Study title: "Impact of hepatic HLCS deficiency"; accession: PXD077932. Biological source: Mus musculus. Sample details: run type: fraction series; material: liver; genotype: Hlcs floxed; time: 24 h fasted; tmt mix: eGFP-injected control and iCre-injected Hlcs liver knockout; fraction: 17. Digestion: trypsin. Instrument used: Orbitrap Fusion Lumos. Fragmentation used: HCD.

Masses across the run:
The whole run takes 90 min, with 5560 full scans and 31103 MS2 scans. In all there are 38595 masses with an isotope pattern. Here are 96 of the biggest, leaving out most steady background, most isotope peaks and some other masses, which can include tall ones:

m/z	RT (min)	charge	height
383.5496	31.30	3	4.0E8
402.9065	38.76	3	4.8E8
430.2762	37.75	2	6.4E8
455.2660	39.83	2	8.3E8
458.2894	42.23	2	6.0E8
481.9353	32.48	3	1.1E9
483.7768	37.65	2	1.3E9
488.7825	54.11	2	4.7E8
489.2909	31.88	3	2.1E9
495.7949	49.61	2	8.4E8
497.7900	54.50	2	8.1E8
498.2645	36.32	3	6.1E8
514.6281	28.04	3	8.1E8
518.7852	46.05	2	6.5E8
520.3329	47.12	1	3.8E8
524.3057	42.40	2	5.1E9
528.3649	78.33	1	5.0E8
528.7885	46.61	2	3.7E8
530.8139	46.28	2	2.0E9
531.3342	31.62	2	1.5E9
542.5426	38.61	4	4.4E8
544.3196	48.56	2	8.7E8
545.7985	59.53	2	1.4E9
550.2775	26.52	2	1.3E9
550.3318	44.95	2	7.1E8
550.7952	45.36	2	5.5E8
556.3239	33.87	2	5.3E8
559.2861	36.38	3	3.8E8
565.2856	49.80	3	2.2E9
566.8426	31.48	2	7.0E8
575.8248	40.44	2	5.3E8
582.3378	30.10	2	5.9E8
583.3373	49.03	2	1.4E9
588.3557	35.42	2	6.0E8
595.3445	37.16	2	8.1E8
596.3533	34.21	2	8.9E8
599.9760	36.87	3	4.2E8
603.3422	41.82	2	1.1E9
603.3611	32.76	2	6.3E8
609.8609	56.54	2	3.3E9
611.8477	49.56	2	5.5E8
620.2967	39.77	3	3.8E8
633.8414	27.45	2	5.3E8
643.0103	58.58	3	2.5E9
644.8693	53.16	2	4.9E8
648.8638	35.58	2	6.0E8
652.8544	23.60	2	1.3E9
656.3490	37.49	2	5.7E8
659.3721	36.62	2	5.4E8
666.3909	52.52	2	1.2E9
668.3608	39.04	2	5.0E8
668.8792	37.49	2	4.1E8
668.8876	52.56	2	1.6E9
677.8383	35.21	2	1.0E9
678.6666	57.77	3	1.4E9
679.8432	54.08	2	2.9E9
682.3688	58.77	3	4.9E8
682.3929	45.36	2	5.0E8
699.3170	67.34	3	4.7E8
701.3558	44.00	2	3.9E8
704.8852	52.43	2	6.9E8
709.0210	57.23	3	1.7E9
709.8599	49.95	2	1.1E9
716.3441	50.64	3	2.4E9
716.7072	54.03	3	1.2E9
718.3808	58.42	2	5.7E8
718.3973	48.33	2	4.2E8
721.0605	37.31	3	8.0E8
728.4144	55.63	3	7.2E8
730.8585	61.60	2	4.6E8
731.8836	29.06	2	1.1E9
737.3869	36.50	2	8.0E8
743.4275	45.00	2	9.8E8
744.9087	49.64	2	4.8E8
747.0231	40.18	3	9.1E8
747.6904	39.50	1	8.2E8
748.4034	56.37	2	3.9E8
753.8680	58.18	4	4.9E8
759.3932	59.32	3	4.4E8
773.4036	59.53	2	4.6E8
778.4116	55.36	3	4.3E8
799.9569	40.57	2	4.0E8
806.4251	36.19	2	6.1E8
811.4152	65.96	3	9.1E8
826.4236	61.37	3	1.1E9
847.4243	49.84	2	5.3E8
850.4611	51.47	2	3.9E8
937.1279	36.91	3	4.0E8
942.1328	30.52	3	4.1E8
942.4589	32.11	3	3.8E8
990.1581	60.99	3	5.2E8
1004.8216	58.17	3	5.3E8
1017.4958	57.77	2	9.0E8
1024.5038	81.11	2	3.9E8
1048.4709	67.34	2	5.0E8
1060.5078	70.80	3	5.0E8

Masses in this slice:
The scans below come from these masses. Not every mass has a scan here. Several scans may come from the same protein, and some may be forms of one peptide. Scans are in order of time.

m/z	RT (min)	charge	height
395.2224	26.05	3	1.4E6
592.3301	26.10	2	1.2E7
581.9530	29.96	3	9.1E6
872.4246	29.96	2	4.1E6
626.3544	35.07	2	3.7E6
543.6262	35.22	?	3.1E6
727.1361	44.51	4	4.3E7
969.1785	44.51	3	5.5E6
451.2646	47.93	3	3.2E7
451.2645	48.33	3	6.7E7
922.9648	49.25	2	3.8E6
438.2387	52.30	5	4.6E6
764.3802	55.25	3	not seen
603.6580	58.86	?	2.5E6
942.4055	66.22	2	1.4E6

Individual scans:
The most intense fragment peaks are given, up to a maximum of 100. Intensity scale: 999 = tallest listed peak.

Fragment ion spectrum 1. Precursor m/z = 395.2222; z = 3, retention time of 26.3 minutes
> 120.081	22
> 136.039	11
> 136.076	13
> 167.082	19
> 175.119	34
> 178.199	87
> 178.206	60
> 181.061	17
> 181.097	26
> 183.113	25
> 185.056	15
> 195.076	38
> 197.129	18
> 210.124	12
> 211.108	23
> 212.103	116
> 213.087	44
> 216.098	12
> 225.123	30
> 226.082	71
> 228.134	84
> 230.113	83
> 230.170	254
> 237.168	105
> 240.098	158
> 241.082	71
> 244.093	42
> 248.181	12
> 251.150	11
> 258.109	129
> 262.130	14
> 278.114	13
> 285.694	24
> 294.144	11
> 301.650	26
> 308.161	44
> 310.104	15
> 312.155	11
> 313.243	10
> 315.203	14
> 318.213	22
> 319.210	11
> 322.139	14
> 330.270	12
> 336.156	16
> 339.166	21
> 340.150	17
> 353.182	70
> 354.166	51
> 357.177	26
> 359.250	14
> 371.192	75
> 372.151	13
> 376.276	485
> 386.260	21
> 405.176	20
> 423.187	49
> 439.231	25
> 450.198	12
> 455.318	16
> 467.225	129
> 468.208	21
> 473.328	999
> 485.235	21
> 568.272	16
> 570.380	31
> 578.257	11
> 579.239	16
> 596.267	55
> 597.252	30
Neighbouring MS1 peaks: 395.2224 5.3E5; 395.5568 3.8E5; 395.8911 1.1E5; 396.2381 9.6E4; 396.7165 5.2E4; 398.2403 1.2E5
Peaks accounted for: 376.276 (y1 +K[+229.1629]); 473.328 (y2 +P); 237.168 (y2++); 570.380 (y3 +P); 285.694 (y3++); 258.109 (b2 +QE); 371.192 (b3 +L); 485.235 (b4 +N); 359.250 (y1-NH3); 455.318 (y2-H2O); 240.098 (b2-H2O); 241.082 (b2-NH3); 353.182 (b3-H2O); 354.166 (b3-NH3); 467.225 (b4-H2O); 468.208 (b4-NH3); 596.267 (b5-H2O); 597.252 (b5-NH3); 230.113 (a2); 216.098 (int(NE-CO)); 226.082 (int(NE-H2O)); 228.134 (int(LN)); 244.093 (int(NE)); 339.166 (int(ELN-H2O)); 357.177 (int(ELN)); 230.170 (tag ion)
Peptide: QELNEPPK[+229.1629]
Assignment confidence: secure
Not ruled out: none
Protein: PDZ and LIM domain protein 1 (Pdlim1, O70400)

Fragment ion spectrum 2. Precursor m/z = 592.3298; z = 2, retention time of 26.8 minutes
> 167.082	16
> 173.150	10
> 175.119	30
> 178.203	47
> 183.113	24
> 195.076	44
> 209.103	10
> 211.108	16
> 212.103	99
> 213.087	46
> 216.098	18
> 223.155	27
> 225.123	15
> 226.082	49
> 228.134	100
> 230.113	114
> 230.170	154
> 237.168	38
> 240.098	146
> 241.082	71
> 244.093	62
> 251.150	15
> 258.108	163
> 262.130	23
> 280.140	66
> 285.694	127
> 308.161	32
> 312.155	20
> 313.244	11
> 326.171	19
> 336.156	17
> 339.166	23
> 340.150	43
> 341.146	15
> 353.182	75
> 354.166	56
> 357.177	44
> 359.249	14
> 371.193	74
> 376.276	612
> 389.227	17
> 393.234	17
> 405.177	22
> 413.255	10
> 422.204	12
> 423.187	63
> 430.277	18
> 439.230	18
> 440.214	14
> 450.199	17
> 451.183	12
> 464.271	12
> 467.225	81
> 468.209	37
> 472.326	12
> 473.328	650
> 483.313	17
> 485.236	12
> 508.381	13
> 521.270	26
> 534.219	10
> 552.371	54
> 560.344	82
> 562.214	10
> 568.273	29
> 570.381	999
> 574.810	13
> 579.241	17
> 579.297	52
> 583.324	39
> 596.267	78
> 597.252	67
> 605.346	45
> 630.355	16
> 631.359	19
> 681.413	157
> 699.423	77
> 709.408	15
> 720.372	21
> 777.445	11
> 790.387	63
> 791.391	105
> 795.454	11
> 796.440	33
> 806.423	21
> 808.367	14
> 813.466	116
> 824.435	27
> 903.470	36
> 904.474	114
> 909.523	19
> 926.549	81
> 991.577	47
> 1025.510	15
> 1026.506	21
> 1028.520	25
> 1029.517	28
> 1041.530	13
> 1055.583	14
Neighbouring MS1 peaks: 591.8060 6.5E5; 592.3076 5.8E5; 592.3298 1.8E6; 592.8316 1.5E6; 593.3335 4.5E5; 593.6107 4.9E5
Same neutral mass as scan 1, in a different charge state and at about the same time. Shared peaks include that scan's b2, b3, b4, y1, y2 and y3.
Peaks accounted for: 376.276 (y1 +K[+229.1629]); 473.328 (y2 +P); 570.381 (y3 +P); 699.423 (y4 +E); 813.466 (y5 +N); 926.549 (y6 +L); 258.108 (b2 +QE); 371.193 (b3 +L); 485.236 (b4 +N); 359.249 (y1-NH3); 552.371 (y3-H2O); 681.413 (y4-H2O); 795.454 (y5-H2O); 796.440 (y5-NH3); 909.523 (y6-NH3); 240.098 (b2-H2O); 241.082 (b2-NH3); 353.182 (b3-H2O); 354.166 (b3-NH3); 467.225 (b4-H2O); 468.209 (b4-NH3); 596.267 (b5-H2O); 597.252 (b5-NH3); 230.113 (a2); 583.324 (precursor-H2O++); 216.098 (int(NE-CO)); 226.082 (int(NE-H2O)); 228.134 (int(LN)); 244.093 (int(NE)); 339.166 (int(ELN-H2O)); 341.146 (int(NEP)); 357.177 (int(ELN)); 230.170 (tag ion)
Peptide: QELNEPPK[+229.1629]
Assignment confidence: secure
Not ruled out: none
Protein: PDZ and LIM domain protein 1 (Pdlim1, O70400)

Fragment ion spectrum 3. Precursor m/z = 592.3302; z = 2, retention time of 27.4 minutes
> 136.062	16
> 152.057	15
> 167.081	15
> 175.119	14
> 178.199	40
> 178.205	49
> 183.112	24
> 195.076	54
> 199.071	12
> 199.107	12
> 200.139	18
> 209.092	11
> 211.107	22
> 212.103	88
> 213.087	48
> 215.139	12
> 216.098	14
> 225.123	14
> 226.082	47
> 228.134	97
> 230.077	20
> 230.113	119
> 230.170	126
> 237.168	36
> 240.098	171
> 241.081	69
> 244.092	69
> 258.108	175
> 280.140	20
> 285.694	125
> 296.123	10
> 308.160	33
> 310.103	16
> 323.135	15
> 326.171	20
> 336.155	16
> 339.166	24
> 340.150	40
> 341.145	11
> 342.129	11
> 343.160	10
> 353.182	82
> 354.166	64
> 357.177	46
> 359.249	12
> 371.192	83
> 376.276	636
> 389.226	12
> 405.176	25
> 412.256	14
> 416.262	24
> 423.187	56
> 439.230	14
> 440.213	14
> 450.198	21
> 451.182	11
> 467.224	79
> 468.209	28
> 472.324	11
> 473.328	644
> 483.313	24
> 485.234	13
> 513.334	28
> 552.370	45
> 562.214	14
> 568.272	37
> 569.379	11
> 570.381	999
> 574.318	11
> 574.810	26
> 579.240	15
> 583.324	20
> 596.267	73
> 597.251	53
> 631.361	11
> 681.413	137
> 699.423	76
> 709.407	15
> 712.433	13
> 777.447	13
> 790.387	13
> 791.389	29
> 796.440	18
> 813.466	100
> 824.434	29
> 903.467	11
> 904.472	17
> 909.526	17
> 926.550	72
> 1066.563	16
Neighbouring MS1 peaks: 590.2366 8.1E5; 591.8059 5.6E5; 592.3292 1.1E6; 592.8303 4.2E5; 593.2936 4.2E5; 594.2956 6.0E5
The same precursor as scan 2. Shared peaks include scan 2's b3, b4, y1, y2, y3, y4, y5 and y6.
Peaks accounted for: 376.276 (y1 +K[+229.1629]); 473.328 (y2 +P); 570.381 (y3 +P); 699.423 (y4 +E); 813.466 (y5 +N); 926.550 (y6 +L); 258.108 (b2 +QE); 371.192 (b3 +L); 485.234 (b4 +N); 359.249 (y1-NH3); 552.370 (y3-H2O); 681.413 (y4-H2O); 796.440 (y5-NH3); 909.526 (y6-NH3); 240.098 (b2-H2O); 241.081 (b2-NH3); 353.182 (b3-H2O); 354.166 (b3-NH3); 467.224 (b4-H2O); 468.209 (b4-NH3); 596.267 (b5-H2O); 597.251 (b5-NH3); 230.113 (a2); 583.324 (precursor-H2O++); 200.139 (int(LN-CO)); 216.098 (int(NE-CO)); 226.082 (int(NE-H2O)); 228.134 (int(LN)); 244.092 (int(NE)); 323.135 (int(NEP-H2O)); 339.166 (int(ELN-H2O)); 341.145 (int(NEP)); 357.177 (int(ELN)); 230.170 (tag ion)
Peptide: QELNEPPK[+229.1629]
Assignment confidence: secure
Not ruled out: none
Protein: PDZ and LIM domain protein 1 (Pdlim1, O70400)

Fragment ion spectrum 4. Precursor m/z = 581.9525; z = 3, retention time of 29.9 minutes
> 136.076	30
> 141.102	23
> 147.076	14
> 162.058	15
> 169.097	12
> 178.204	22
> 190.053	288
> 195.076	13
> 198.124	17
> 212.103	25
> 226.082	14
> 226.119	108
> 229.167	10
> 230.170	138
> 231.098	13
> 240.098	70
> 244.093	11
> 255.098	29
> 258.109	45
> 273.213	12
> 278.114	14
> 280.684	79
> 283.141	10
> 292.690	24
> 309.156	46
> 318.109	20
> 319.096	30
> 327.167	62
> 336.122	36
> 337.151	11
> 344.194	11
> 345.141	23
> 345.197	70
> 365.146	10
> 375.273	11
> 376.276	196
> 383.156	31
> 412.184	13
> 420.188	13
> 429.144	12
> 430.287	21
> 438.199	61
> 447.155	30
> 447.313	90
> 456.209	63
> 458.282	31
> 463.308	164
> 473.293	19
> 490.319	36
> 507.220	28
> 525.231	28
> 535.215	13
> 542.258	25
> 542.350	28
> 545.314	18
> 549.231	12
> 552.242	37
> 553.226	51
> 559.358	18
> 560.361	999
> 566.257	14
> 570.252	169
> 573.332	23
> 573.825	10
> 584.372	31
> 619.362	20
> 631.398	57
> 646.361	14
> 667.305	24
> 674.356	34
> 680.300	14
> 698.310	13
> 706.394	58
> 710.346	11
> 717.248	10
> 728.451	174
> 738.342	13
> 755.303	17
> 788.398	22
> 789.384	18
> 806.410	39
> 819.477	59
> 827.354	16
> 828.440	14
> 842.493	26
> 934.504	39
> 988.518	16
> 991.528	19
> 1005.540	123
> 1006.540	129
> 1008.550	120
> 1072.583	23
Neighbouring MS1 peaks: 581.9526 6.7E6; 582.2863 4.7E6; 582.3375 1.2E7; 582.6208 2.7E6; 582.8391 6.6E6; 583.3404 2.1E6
Peaks accounted for: 376.276 (y1 +K[+229.1629]); 463.308 (y2 +S); 560.361 (y3 +P); 280.684 (y3++); 631.398 (y4 +A); 728.451 (y5 +P); 842.493 (y6 +N); 1072.583 (y8 +TE); 190.053 (b1 +[+42.0106]-M[+15.9949]); 319.096 (b2 +E); 447.155 (b3 +Q); 542.350 (y3-H2O); 255.098 (b2-CH4SO); 383.156 (b3-CH4SO); 429.144 (b3-H2O); 755.303 (b6-H2O); 162.058 (a1); 141.102 (int(PA-CO)); 169.097 (int(PA)); 198.124 (int(QP-CO)); 212.103 (int(NP)); 226.082 (int(EN-H2O)); 226.119 (int(QP)); 231.098 (int(TE)); 240.098 (int(EQ-H2O)); 244.093 (int(EN)); 258.109 (int(EQ)); 283.141 (int(NPA)); 309.156 (int(PQT-H2O)); 327.167 (int(PQT)); 345.141 (int(TEN)); 412.184 (int(ENPA)); 456.209 (int(PQTE)); 570.252 (int(PQTEN)); 667.305 (int(PQTENP)); 230.170 (tag ion)
Peptide: [+42.0106]-M[+15.9949]EQPQTENPAPSK[+229.1629]
Assignment confidence: secure
Not ruled out: none
Protein: Ubiquitin carboxyl-terminal hydrolase MINDY-1 (Mindy1, Q76LS9)

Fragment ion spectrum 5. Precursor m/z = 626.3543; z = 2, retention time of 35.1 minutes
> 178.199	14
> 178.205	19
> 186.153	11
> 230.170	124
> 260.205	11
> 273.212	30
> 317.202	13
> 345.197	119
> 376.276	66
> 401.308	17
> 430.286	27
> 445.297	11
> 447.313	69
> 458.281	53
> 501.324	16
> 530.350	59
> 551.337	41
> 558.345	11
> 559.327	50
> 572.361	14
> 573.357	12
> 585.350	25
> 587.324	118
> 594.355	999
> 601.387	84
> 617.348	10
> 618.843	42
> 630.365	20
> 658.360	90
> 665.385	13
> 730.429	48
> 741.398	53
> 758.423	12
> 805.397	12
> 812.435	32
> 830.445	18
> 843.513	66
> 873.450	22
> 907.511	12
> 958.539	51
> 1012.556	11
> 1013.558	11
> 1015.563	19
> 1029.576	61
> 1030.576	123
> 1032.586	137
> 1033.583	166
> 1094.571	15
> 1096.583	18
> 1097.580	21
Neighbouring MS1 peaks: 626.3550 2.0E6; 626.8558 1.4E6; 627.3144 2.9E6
Peaks accounted for: 376.276 (y1 +K[+229.1629]); 447.313 (y2 +A); 665.385 (y4 +AM[+15.9949]); 907.511 (y6 +LE); 345.197 (b1 +[+229.1629]-D); 458.281 (b2 +L); 587.324 (b3 +E); 658.360 (b4 +A); 805.397 (b5 +M[+15.9949]); 530.350 (y3-CH4SO); 601.387 (y4-CH4SO); 730.429 (y5-CH4SO); 843.513 (y6-CH4SO); 741.398 (b5-CH4SO); 812.435 (b6-CH4SO); 317.202 (a1); 430.286 (a2); 559.327 (a3); 630.365 (a4); 594.355 (precursor-CH4SO++); 617.348 (precursor-H2O++); 230.170 (tag ion)
Peptide: [+229.1629]-DLEAM[+15.9949]AK[+229.1629]
Assignment confidence: secure
Not ruled out: none
Protein: Surfeit locus protein 1 (Surf1, P09925)

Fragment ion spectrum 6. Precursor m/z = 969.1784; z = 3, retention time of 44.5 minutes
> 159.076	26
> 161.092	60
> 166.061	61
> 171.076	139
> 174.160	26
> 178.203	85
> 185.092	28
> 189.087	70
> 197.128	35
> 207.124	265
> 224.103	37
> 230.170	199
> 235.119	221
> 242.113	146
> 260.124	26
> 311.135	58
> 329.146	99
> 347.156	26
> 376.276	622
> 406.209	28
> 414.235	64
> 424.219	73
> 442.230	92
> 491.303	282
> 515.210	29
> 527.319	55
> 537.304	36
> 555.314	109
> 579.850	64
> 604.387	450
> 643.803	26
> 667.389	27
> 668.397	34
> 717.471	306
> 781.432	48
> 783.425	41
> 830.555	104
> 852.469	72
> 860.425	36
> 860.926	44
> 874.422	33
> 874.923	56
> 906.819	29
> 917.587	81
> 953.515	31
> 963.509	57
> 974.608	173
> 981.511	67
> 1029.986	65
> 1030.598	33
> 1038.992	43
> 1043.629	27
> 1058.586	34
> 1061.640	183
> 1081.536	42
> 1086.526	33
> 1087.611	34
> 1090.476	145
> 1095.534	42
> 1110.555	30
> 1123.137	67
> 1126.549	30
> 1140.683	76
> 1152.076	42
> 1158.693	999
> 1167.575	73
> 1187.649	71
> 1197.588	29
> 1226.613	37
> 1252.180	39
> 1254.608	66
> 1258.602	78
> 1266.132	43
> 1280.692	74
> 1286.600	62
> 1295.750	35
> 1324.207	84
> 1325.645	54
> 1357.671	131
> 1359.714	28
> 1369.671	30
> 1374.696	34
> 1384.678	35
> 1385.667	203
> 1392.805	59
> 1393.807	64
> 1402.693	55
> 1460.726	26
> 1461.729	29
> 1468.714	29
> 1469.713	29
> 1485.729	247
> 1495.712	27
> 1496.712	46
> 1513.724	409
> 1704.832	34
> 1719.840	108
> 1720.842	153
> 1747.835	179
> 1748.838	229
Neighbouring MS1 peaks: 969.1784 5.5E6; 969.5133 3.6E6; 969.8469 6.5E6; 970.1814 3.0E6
Peaks accounted for: 376.276 (y1 +K[+229.1629]); 491.303 (y2 +D); 604.387 (y3 +I); 717.471 (y4 +I); 830.555 (y5 +L); 917.587 (y6 +S); 974.608 (y7 +G); 1061.640 (y8 +S); 1158.693 (y9 +P); 579.850 (y9++); 1295.750 (y10 +H); 1392.805 (y11 +P); 189.087 (b2 +TS); 260.124 (b3 +A); 347.156 (b4 +S); 1090.476 (b11); 1286.600 (b13 +PV); 643.803 (b13++); 1385.667 (b14 +V); 1513.724 (b15 +Q); 1747.835 (b17 +PH); 874.422 (b17++); 1043.629 (y8-H2O); 1140.683 (y9-H2O); 171.076 (b2-H2O); 242.113 (b3-H2O); 329.146 (b4-H2O); 515.210 (b6-H2O); 1495.712 (b15-H2O); 1029.986 (b21-NH3++); 1086.526 (b22-NH3++); 161.092 (a2); 1258.602 (a13); 1357.671 (a14); 1485.729 (a15); 1719.840 (a17); 963.509 (precursor-NH3+++); 159.076 (int(SA)); 185.092 (int(PS)); 197.128 (int(PV)); 207.124 (int(PH-CO)); 235.119 (int(PH)); 442.230 (int(PSGSL)); 555.314 (int(PSGSLI)); 230.170 (tag ion); 874.923 (b17++ isotope); 1393.807 (y11 isotope); 1496.712 (b15-H2O isotope); 1720.842 (a17 isotope); 1748.838 (b17 isotope)
Peptide: TSASGEEANSRPVVQPHPSGSLIIDK[+229.1629]
Assignment confidence: secure
Not ruled out: none
Protein: PDZ and LIM domain protein 1 (Pdlim1, O70400)

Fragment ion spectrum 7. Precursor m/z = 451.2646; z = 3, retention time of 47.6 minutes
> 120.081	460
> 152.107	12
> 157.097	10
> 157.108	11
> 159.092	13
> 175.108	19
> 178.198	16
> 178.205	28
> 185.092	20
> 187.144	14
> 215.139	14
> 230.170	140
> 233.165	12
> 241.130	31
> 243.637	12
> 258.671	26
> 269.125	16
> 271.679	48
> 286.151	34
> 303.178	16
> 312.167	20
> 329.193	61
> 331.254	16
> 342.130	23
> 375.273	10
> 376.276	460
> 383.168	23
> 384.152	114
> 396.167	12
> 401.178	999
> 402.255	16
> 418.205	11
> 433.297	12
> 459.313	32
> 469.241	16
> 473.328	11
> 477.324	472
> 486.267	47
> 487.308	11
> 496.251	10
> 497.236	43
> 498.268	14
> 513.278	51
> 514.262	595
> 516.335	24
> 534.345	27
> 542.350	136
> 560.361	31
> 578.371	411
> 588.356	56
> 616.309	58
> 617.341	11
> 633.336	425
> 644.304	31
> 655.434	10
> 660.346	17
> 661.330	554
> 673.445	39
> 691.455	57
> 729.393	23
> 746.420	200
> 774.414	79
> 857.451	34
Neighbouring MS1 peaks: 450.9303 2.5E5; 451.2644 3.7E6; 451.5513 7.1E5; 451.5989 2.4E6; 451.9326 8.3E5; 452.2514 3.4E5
Peaks accounted for: 376.276 (y1 +K[+229.1629]); 477.324 (y2 +T); 578.371 (y3 +T); 691.455 (y4 +I); 286.151 (b2 +RE); 401.178 (b3 +D); 514.262 (b4 +L); 661.330 (b5 +F); 774.414 (b6 +I); 459.313 (y2-H2O); 560.361 (y3-H2O); 673.445 (y4-H2O); 269.125 (b2-NH3); 383.168 (b3-H2O); 384.152 (b3-NH3); 496.251 (b4-H2O); 497.236 (b4-NH3); 644.304 (b5-NH3); 857.451 (b7-H2O); 486.267 (a4); 633.336 (a5); 746.420 (a6); 187.144 (int(IT-CO)); 215.139 (int(IT)); 120.081 (F immonium); 230.170 (tag ion)
Peptide: REDLFITTK[+229.1629]
Assignment confidence: favoured
Not ruled out: REDIFLTTK[+229.1629], outside chance
Protein: Aldo-keto reductase family 1 member C13 (Akr1c13, Q8VC28)

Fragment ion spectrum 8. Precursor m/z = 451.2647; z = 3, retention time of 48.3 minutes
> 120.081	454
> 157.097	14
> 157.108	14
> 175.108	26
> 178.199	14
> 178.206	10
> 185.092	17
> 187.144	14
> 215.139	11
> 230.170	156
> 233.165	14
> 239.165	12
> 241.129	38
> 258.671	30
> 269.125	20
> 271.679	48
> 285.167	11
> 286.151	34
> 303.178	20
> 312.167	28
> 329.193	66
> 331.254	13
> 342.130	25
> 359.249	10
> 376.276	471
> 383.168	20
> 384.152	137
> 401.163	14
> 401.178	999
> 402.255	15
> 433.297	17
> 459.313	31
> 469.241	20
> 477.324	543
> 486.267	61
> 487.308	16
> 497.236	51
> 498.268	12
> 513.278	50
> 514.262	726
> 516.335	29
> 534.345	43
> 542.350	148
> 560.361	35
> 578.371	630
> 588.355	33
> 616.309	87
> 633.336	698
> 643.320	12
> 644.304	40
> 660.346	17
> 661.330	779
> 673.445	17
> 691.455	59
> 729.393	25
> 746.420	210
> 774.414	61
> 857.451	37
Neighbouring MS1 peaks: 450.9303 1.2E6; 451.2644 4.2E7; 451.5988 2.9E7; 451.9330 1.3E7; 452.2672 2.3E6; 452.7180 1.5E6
Peaks accounted for: 376.276 (y1 +K[+229.1629]); 477.324 (y2 +T); 239.165 (y2++); 578.371 (y3 +T); 691.455 (y4 +I); 286.151 (b2 +RE); 401.178 (b3 +D); 514.262 (b4 +L); 661.330 (b5 +F); 774.414 (b6 +I); 359.249 (y1-NH3); 459.313 (y2-H2O); 560.361 (y3-H2O); 673.445 (y4-H2O); 269.125 (b2-NH3); 383.168 (b3-H2O); 384.152 (b3-NH3); 497.236 (b4-NH3); 643.320 (b5-H2O); 644.304 (b5-NH3); 857.451 (b7-H2O); 486.267 (a4); 633.336 (a5); 746.420 (a6); 187.144 (int(IT-CO)); 215.139 (int(IT)); 120.081 (F immonium); 230.170 (tag ion)
Peptide: REDLFITTK[+229.1629]
Assignment confidence: favoured
Not ruled out: REDIFLTTK[+229.1629], outside chance
Protein: Aldo-keto reductase family 1 member C13 (Akr1c13, Q8VC28)

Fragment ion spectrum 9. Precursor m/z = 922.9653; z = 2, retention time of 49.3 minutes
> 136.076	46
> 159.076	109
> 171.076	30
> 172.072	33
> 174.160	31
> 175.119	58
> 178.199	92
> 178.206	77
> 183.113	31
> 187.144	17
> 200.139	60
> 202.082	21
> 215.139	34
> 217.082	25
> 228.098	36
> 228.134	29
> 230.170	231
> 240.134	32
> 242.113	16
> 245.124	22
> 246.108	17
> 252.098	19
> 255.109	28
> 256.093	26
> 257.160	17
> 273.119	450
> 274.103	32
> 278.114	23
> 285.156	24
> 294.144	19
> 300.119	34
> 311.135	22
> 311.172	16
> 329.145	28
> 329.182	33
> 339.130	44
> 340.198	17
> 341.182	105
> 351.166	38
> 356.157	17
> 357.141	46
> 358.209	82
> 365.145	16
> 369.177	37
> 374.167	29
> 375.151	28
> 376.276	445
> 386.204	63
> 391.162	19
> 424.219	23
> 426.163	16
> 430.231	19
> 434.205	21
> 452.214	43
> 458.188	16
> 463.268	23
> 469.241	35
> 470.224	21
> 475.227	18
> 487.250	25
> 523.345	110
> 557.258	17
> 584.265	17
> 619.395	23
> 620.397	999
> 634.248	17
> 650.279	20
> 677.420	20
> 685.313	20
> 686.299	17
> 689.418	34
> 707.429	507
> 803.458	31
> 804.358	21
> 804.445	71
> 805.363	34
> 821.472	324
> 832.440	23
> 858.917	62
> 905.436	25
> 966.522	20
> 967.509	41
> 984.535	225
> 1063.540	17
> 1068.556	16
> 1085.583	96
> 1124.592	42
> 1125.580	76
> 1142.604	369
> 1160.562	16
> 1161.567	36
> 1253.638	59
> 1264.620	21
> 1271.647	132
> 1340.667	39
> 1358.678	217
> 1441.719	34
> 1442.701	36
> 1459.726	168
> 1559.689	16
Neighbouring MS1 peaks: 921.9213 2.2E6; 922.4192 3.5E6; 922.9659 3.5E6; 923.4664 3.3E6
Peaks accounted for: 376.276 (y1 +K[+229.1629]); 523.345 (y2 +F); 620.397 (y3 +P); 707.429 (y4 +S); 821.472 (y5 +N); 984.535 (y6 +Y); 1085.583 (y7 +T); 1142.604 (y8 +G); 1271.647 (y9 +E); 1358.678 (y10 +S); 1459.726 (y11 +T); 159.076 (b2 +TG); 273.119 (b3 +N); 386.204 (b4 +I); 487.250 (b5 +T); 689.418 (y4-H2O); 803.458 (y5-H2O); 804.445 (y5-NH3); 966.522 (y6-H2O); 967.509 (y6-NH3); 1068.556 (y7-NH3); 1124.592 (y8-H2O); 1125.580 (y8-NH3); 1253.638 (y9-H2O); 1340.667 (y10-H2O); 1441.719 (y11-H2O); 1442.701 (y11-NH3); 255.109 (b3-H2O); 256.093 (b3-NH3); 369.177 (b4-NH3); 469.241 (b5-H2O); 470.224 (b5-NH3); 557.258 (b6-NH3); 685.313 (b7-H2O); 686.299 (b7-NH3); 245.124 (a3); 358.209 (a4); 172.072 (int(GN)); 187.144 (int(IT-CO)); 200.139 (int(NI-CO)); 202.082 (int(NS)); 215.139 (int(IT)); 217.082 (int(SE)); 228.134 (int(NI)); 274.103 (int(SEG)); 278.114 (int(YN)); 285.156 (int(GNI)); 311.172 (int(NIT-H2O)); 329.182 (int(NIT)); 365.145 (int(YNS)); 375.151 (int(TSEG)); 136.076 (Y immonium); 230.170 (tag ion)
Peptide: TGNITSEGTYNSPFK[+229.1629]
Assignment confidence: secure
Not ruled out: none
Protein: Peroxisomal acyl-coenzyme A oxidase 3 (Acox3, Q9EPL9)

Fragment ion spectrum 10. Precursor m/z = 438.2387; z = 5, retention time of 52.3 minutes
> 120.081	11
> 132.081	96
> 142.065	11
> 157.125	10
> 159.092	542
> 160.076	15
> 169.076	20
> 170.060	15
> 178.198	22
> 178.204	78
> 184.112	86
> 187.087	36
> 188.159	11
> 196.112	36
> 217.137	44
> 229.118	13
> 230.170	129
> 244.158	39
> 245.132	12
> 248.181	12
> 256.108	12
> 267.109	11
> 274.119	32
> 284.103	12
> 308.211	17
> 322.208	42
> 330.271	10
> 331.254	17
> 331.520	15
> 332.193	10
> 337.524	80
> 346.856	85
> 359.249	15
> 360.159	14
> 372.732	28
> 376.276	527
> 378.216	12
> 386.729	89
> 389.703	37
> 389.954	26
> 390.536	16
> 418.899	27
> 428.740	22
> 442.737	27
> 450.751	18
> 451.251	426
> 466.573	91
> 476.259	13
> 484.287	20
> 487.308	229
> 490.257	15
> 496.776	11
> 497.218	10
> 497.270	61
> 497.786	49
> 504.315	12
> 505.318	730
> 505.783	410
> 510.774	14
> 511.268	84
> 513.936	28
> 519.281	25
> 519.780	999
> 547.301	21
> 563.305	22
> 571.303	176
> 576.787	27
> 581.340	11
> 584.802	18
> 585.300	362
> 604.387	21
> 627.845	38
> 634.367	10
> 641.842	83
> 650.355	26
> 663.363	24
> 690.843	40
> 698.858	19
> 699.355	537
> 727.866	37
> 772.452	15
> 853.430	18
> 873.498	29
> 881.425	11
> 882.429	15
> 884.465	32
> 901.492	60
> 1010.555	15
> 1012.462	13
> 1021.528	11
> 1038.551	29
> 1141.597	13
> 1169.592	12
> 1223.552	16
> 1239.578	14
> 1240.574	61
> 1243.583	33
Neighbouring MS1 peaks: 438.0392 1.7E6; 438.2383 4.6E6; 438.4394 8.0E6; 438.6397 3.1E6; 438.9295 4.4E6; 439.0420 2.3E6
Peaks accounted for: 376.276 (y1 +K[+229.1629]); 505.318 (y2 +E); 604.387 (y3 +V); 322.208 (b3++ +RK[+229.1629]E); 772.452 (b4 +E); 386.729 (b4++); 901.492 (b5 +E); 451.251 (b5++); 1038.551 (b6 +H); 519.780 (b6++); 346.856 (b6+++); 1169.592 (b7 +M); 585.300 (b7++); 390.536 (b7+++); 641.842 (b8++ +I); 699.355 (b9++ +D); 466.573 (b9+++); 359.249 (y1-NH3); 487.308 (y2-H2O); 244.158 (y2-H2O++); 378.216 (b4-NH3++); 884.465 (b5-NH3); 442.737 (b5-NH3++); 1021.528 (b6-NH3); 510.774 (b6-H2O++); 511.268 (b6-NH3++); 576.787 (b7-NH3++); 690.843 (b9-NH3++); 873.498 (a5); 1010.555 (a6); 1141.597 (a7); 217.137 (int(MI-CO)); 229.118 (int(ID)); 245.132 (int(MI)); 267.109 (int(EH)); 360.159 (int(MID)); 497.218 (int(HMID)); 159.092 (W immonium); 230.170 (tag ion)
Peptide: RK[+229.1629]EEEHMIDWVEK[+229.1629]
Assignment confidence: secure
Not ruled out: none
Protein: ATP synthase peripheral stalk subunit b, mitochondrial (Atp5pb, Q9CQQ7)

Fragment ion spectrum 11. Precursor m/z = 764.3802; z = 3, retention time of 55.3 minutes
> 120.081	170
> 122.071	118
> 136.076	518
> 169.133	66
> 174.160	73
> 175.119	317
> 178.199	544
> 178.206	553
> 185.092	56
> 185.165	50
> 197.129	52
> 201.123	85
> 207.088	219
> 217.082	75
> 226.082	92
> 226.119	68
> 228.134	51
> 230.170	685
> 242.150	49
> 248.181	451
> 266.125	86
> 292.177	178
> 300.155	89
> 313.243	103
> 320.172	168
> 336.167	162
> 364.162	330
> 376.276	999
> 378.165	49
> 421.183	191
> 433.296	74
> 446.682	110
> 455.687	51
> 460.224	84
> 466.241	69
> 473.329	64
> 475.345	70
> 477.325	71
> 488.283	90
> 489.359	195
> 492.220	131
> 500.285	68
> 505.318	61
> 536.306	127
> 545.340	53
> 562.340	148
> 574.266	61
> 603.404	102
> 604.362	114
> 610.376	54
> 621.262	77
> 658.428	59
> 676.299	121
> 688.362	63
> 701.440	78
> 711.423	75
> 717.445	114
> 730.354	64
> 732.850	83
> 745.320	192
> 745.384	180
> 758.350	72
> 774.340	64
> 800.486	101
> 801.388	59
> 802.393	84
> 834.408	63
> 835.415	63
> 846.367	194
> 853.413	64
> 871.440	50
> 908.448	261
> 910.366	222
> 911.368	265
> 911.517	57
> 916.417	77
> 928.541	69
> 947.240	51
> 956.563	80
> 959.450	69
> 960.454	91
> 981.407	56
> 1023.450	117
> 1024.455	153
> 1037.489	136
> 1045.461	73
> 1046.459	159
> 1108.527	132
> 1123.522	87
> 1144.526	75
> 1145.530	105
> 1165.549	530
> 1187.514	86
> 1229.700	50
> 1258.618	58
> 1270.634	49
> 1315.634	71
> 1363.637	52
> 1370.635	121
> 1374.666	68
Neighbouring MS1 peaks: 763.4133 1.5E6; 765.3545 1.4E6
Peaks accounted for: 376.276 (y1 +K[+229.1629]); 489.359 (y2 +L); 603.404 (y3 +N); 717.445 (y4 +N); 460.224 (b2 +[+229.1629]-DD); 676.299 (b4 +SE); 910.366 (b6 +SM[+15.9949]); 1023.450 (b7 +L); 800.486 (y5-CH4SO); 928.541 (y6-CH4SO); 745.320 (b5-H2O); 846.367 (b6-CH4SO); 959.450 (b7-CH4SO); 136.076 (Y immonium); 230.170 (tag ion)
Peptide: [+229.1629]-DDSESM[+15.9949]LYLQM[+15.9949]NNLK[+229.1629]
Assignment confidence: probable
Not ruled out: none
Protein: Immunoglobulin heavy variable 10-1 (Ighv10-1, A0A0B4J1J6)

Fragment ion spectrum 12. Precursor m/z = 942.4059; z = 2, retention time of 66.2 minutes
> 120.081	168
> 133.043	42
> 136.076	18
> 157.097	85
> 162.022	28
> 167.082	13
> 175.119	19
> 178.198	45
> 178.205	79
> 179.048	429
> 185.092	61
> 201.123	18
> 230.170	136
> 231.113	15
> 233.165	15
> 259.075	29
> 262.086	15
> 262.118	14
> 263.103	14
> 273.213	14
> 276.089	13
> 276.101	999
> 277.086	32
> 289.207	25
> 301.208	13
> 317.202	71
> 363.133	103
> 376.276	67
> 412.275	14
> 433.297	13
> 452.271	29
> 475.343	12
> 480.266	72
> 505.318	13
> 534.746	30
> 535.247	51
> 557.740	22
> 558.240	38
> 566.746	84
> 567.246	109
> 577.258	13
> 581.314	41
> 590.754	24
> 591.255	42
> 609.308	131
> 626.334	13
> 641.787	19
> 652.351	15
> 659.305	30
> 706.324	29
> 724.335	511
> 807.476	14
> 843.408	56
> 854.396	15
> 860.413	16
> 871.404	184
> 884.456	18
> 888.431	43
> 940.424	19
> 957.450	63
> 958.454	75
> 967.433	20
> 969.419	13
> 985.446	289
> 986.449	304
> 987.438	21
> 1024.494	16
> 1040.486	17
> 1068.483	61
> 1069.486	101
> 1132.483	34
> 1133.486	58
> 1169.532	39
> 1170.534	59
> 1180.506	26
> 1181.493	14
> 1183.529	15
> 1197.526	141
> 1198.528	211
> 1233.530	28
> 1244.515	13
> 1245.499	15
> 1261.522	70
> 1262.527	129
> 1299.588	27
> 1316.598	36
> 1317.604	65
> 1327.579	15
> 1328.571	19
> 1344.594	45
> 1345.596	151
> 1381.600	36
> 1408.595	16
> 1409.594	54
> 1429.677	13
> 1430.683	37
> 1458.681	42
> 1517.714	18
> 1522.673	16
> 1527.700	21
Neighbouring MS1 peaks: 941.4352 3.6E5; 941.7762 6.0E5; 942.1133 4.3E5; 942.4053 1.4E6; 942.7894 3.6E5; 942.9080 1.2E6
Peaks accounted for: 179.048 (y1 +C[+57.0215]); 276.101 (y2 +P); 363.133 (y3 +S); 317.202 (b1 +[+229.1629]-S); 480.266 (b2 +Y); 609.308 (b3 +E); 724.335 (b4 +D); 871.404 (b5 +F); 985.446 (b6 +N); 1132.483 (b7 +M[+15.9949]); 1261.522 (b8 +E); 1408.595 (b9 +F); 706.324 (b4-H2O); 967.433 (b6-H2O); 1068.483 (b7-CH4SO); 1197.526 (b8-CH4SO); 1344.594 (b9-CH4SO); 289.207 (a1); 452.271 (a2); 581.314 (a3); 843.408 (a5); 957.450 (a6); 1233.530 (a8); 157.097 (int(SP-CO)); 167.082 (int(SP-H2O)); 185.092 (int(SP)); 201.123 (int(LS)); 259.075 (int(M[+15.9949]E-H2O)); 262.086 (int(NM[+15.9949])); 262.118 (int(FN)); 263.103 (int(DF)); 277.086 (int(M[+15.9949]E)); 120.081 (F immonium); 133.043 (C(cam) immonium); 136.076 (Y immonium); 230.170 (tag ion); 958.454 (a6 isotope); 986.449 (b6 isotope)
Peptide: [+229.1629]-SYEDFNM[+15.9949]EFLSPC[+57.0215]
Assignment confidence: secure
Not ruled out: none
Protein: 3 beta-hydroxysteroid dehydrogenase type 7 (Hsd3b7, Q9EQC1)

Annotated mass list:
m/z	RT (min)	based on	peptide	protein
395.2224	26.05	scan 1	QELNEPPK[+229.1629]	Pdlim1
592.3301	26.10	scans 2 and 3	QELNEPPK[+229.1629]	Pdlim1
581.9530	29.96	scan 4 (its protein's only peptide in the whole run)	[+42.0106]-M[+15.9949]EQPQTENPAPSK[+229.1629]	Mindy1 (rests on one peptide)
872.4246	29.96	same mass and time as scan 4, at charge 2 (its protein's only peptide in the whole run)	[+42.0106]-M[+15.9949]EQPQTENPAPSK[+229.1629]	Mindy1 (rests on one peptide)
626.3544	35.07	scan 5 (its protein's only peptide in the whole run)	[+229.1629]-DLEAM[+15.9949]AK[+229.1629]	Surf1 (rests on one peptide)
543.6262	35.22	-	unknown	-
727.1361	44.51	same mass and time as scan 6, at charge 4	TSASGEEANSRPVVQPHPSGSLIIDK[+229.1629]	Pdlim1
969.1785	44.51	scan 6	TSASGEEANSRPVVQPHPSGSLIIDK[+229.1629]	Pdlim1
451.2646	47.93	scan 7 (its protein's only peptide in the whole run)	REDLFITTK[+229.1629] (I or L uncertain)	Akr1c13 (rests on one peptide)
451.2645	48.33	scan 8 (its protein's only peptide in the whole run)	REDLFITTK[+229.1629] (I or L uncertain)	Akr1c13 (rests on one peptide)
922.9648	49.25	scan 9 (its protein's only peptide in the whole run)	TGNITSEGTYNSPFK[+229.1629]	Acox3 (rests on one peptide)
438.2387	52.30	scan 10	RK[+229.1629]EEEHMIDWVEK[+229.1629]	Atp5pb
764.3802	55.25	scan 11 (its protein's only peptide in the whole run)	[+229.1629]-DDSESM[+15.9949]LYLQM[+15.9949]NNLK[+229.1629]	Ighv10-1 (rests on one peptide)
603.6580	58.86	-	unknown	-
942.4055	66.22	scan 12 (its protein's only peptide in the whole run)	[+229.1629]-SYEDFNM[+15.9949]EFLSPC[+57.0215]	Hsd3b7 (rests on one peptide)

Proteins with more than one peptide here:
- Scans 1, 2, 3 and 6: 2 peptides of PDZ and LIM domain protein 1 (Pdlim1, O70400). These scans cover residues 165-190 and 202-209 of its 327 residues.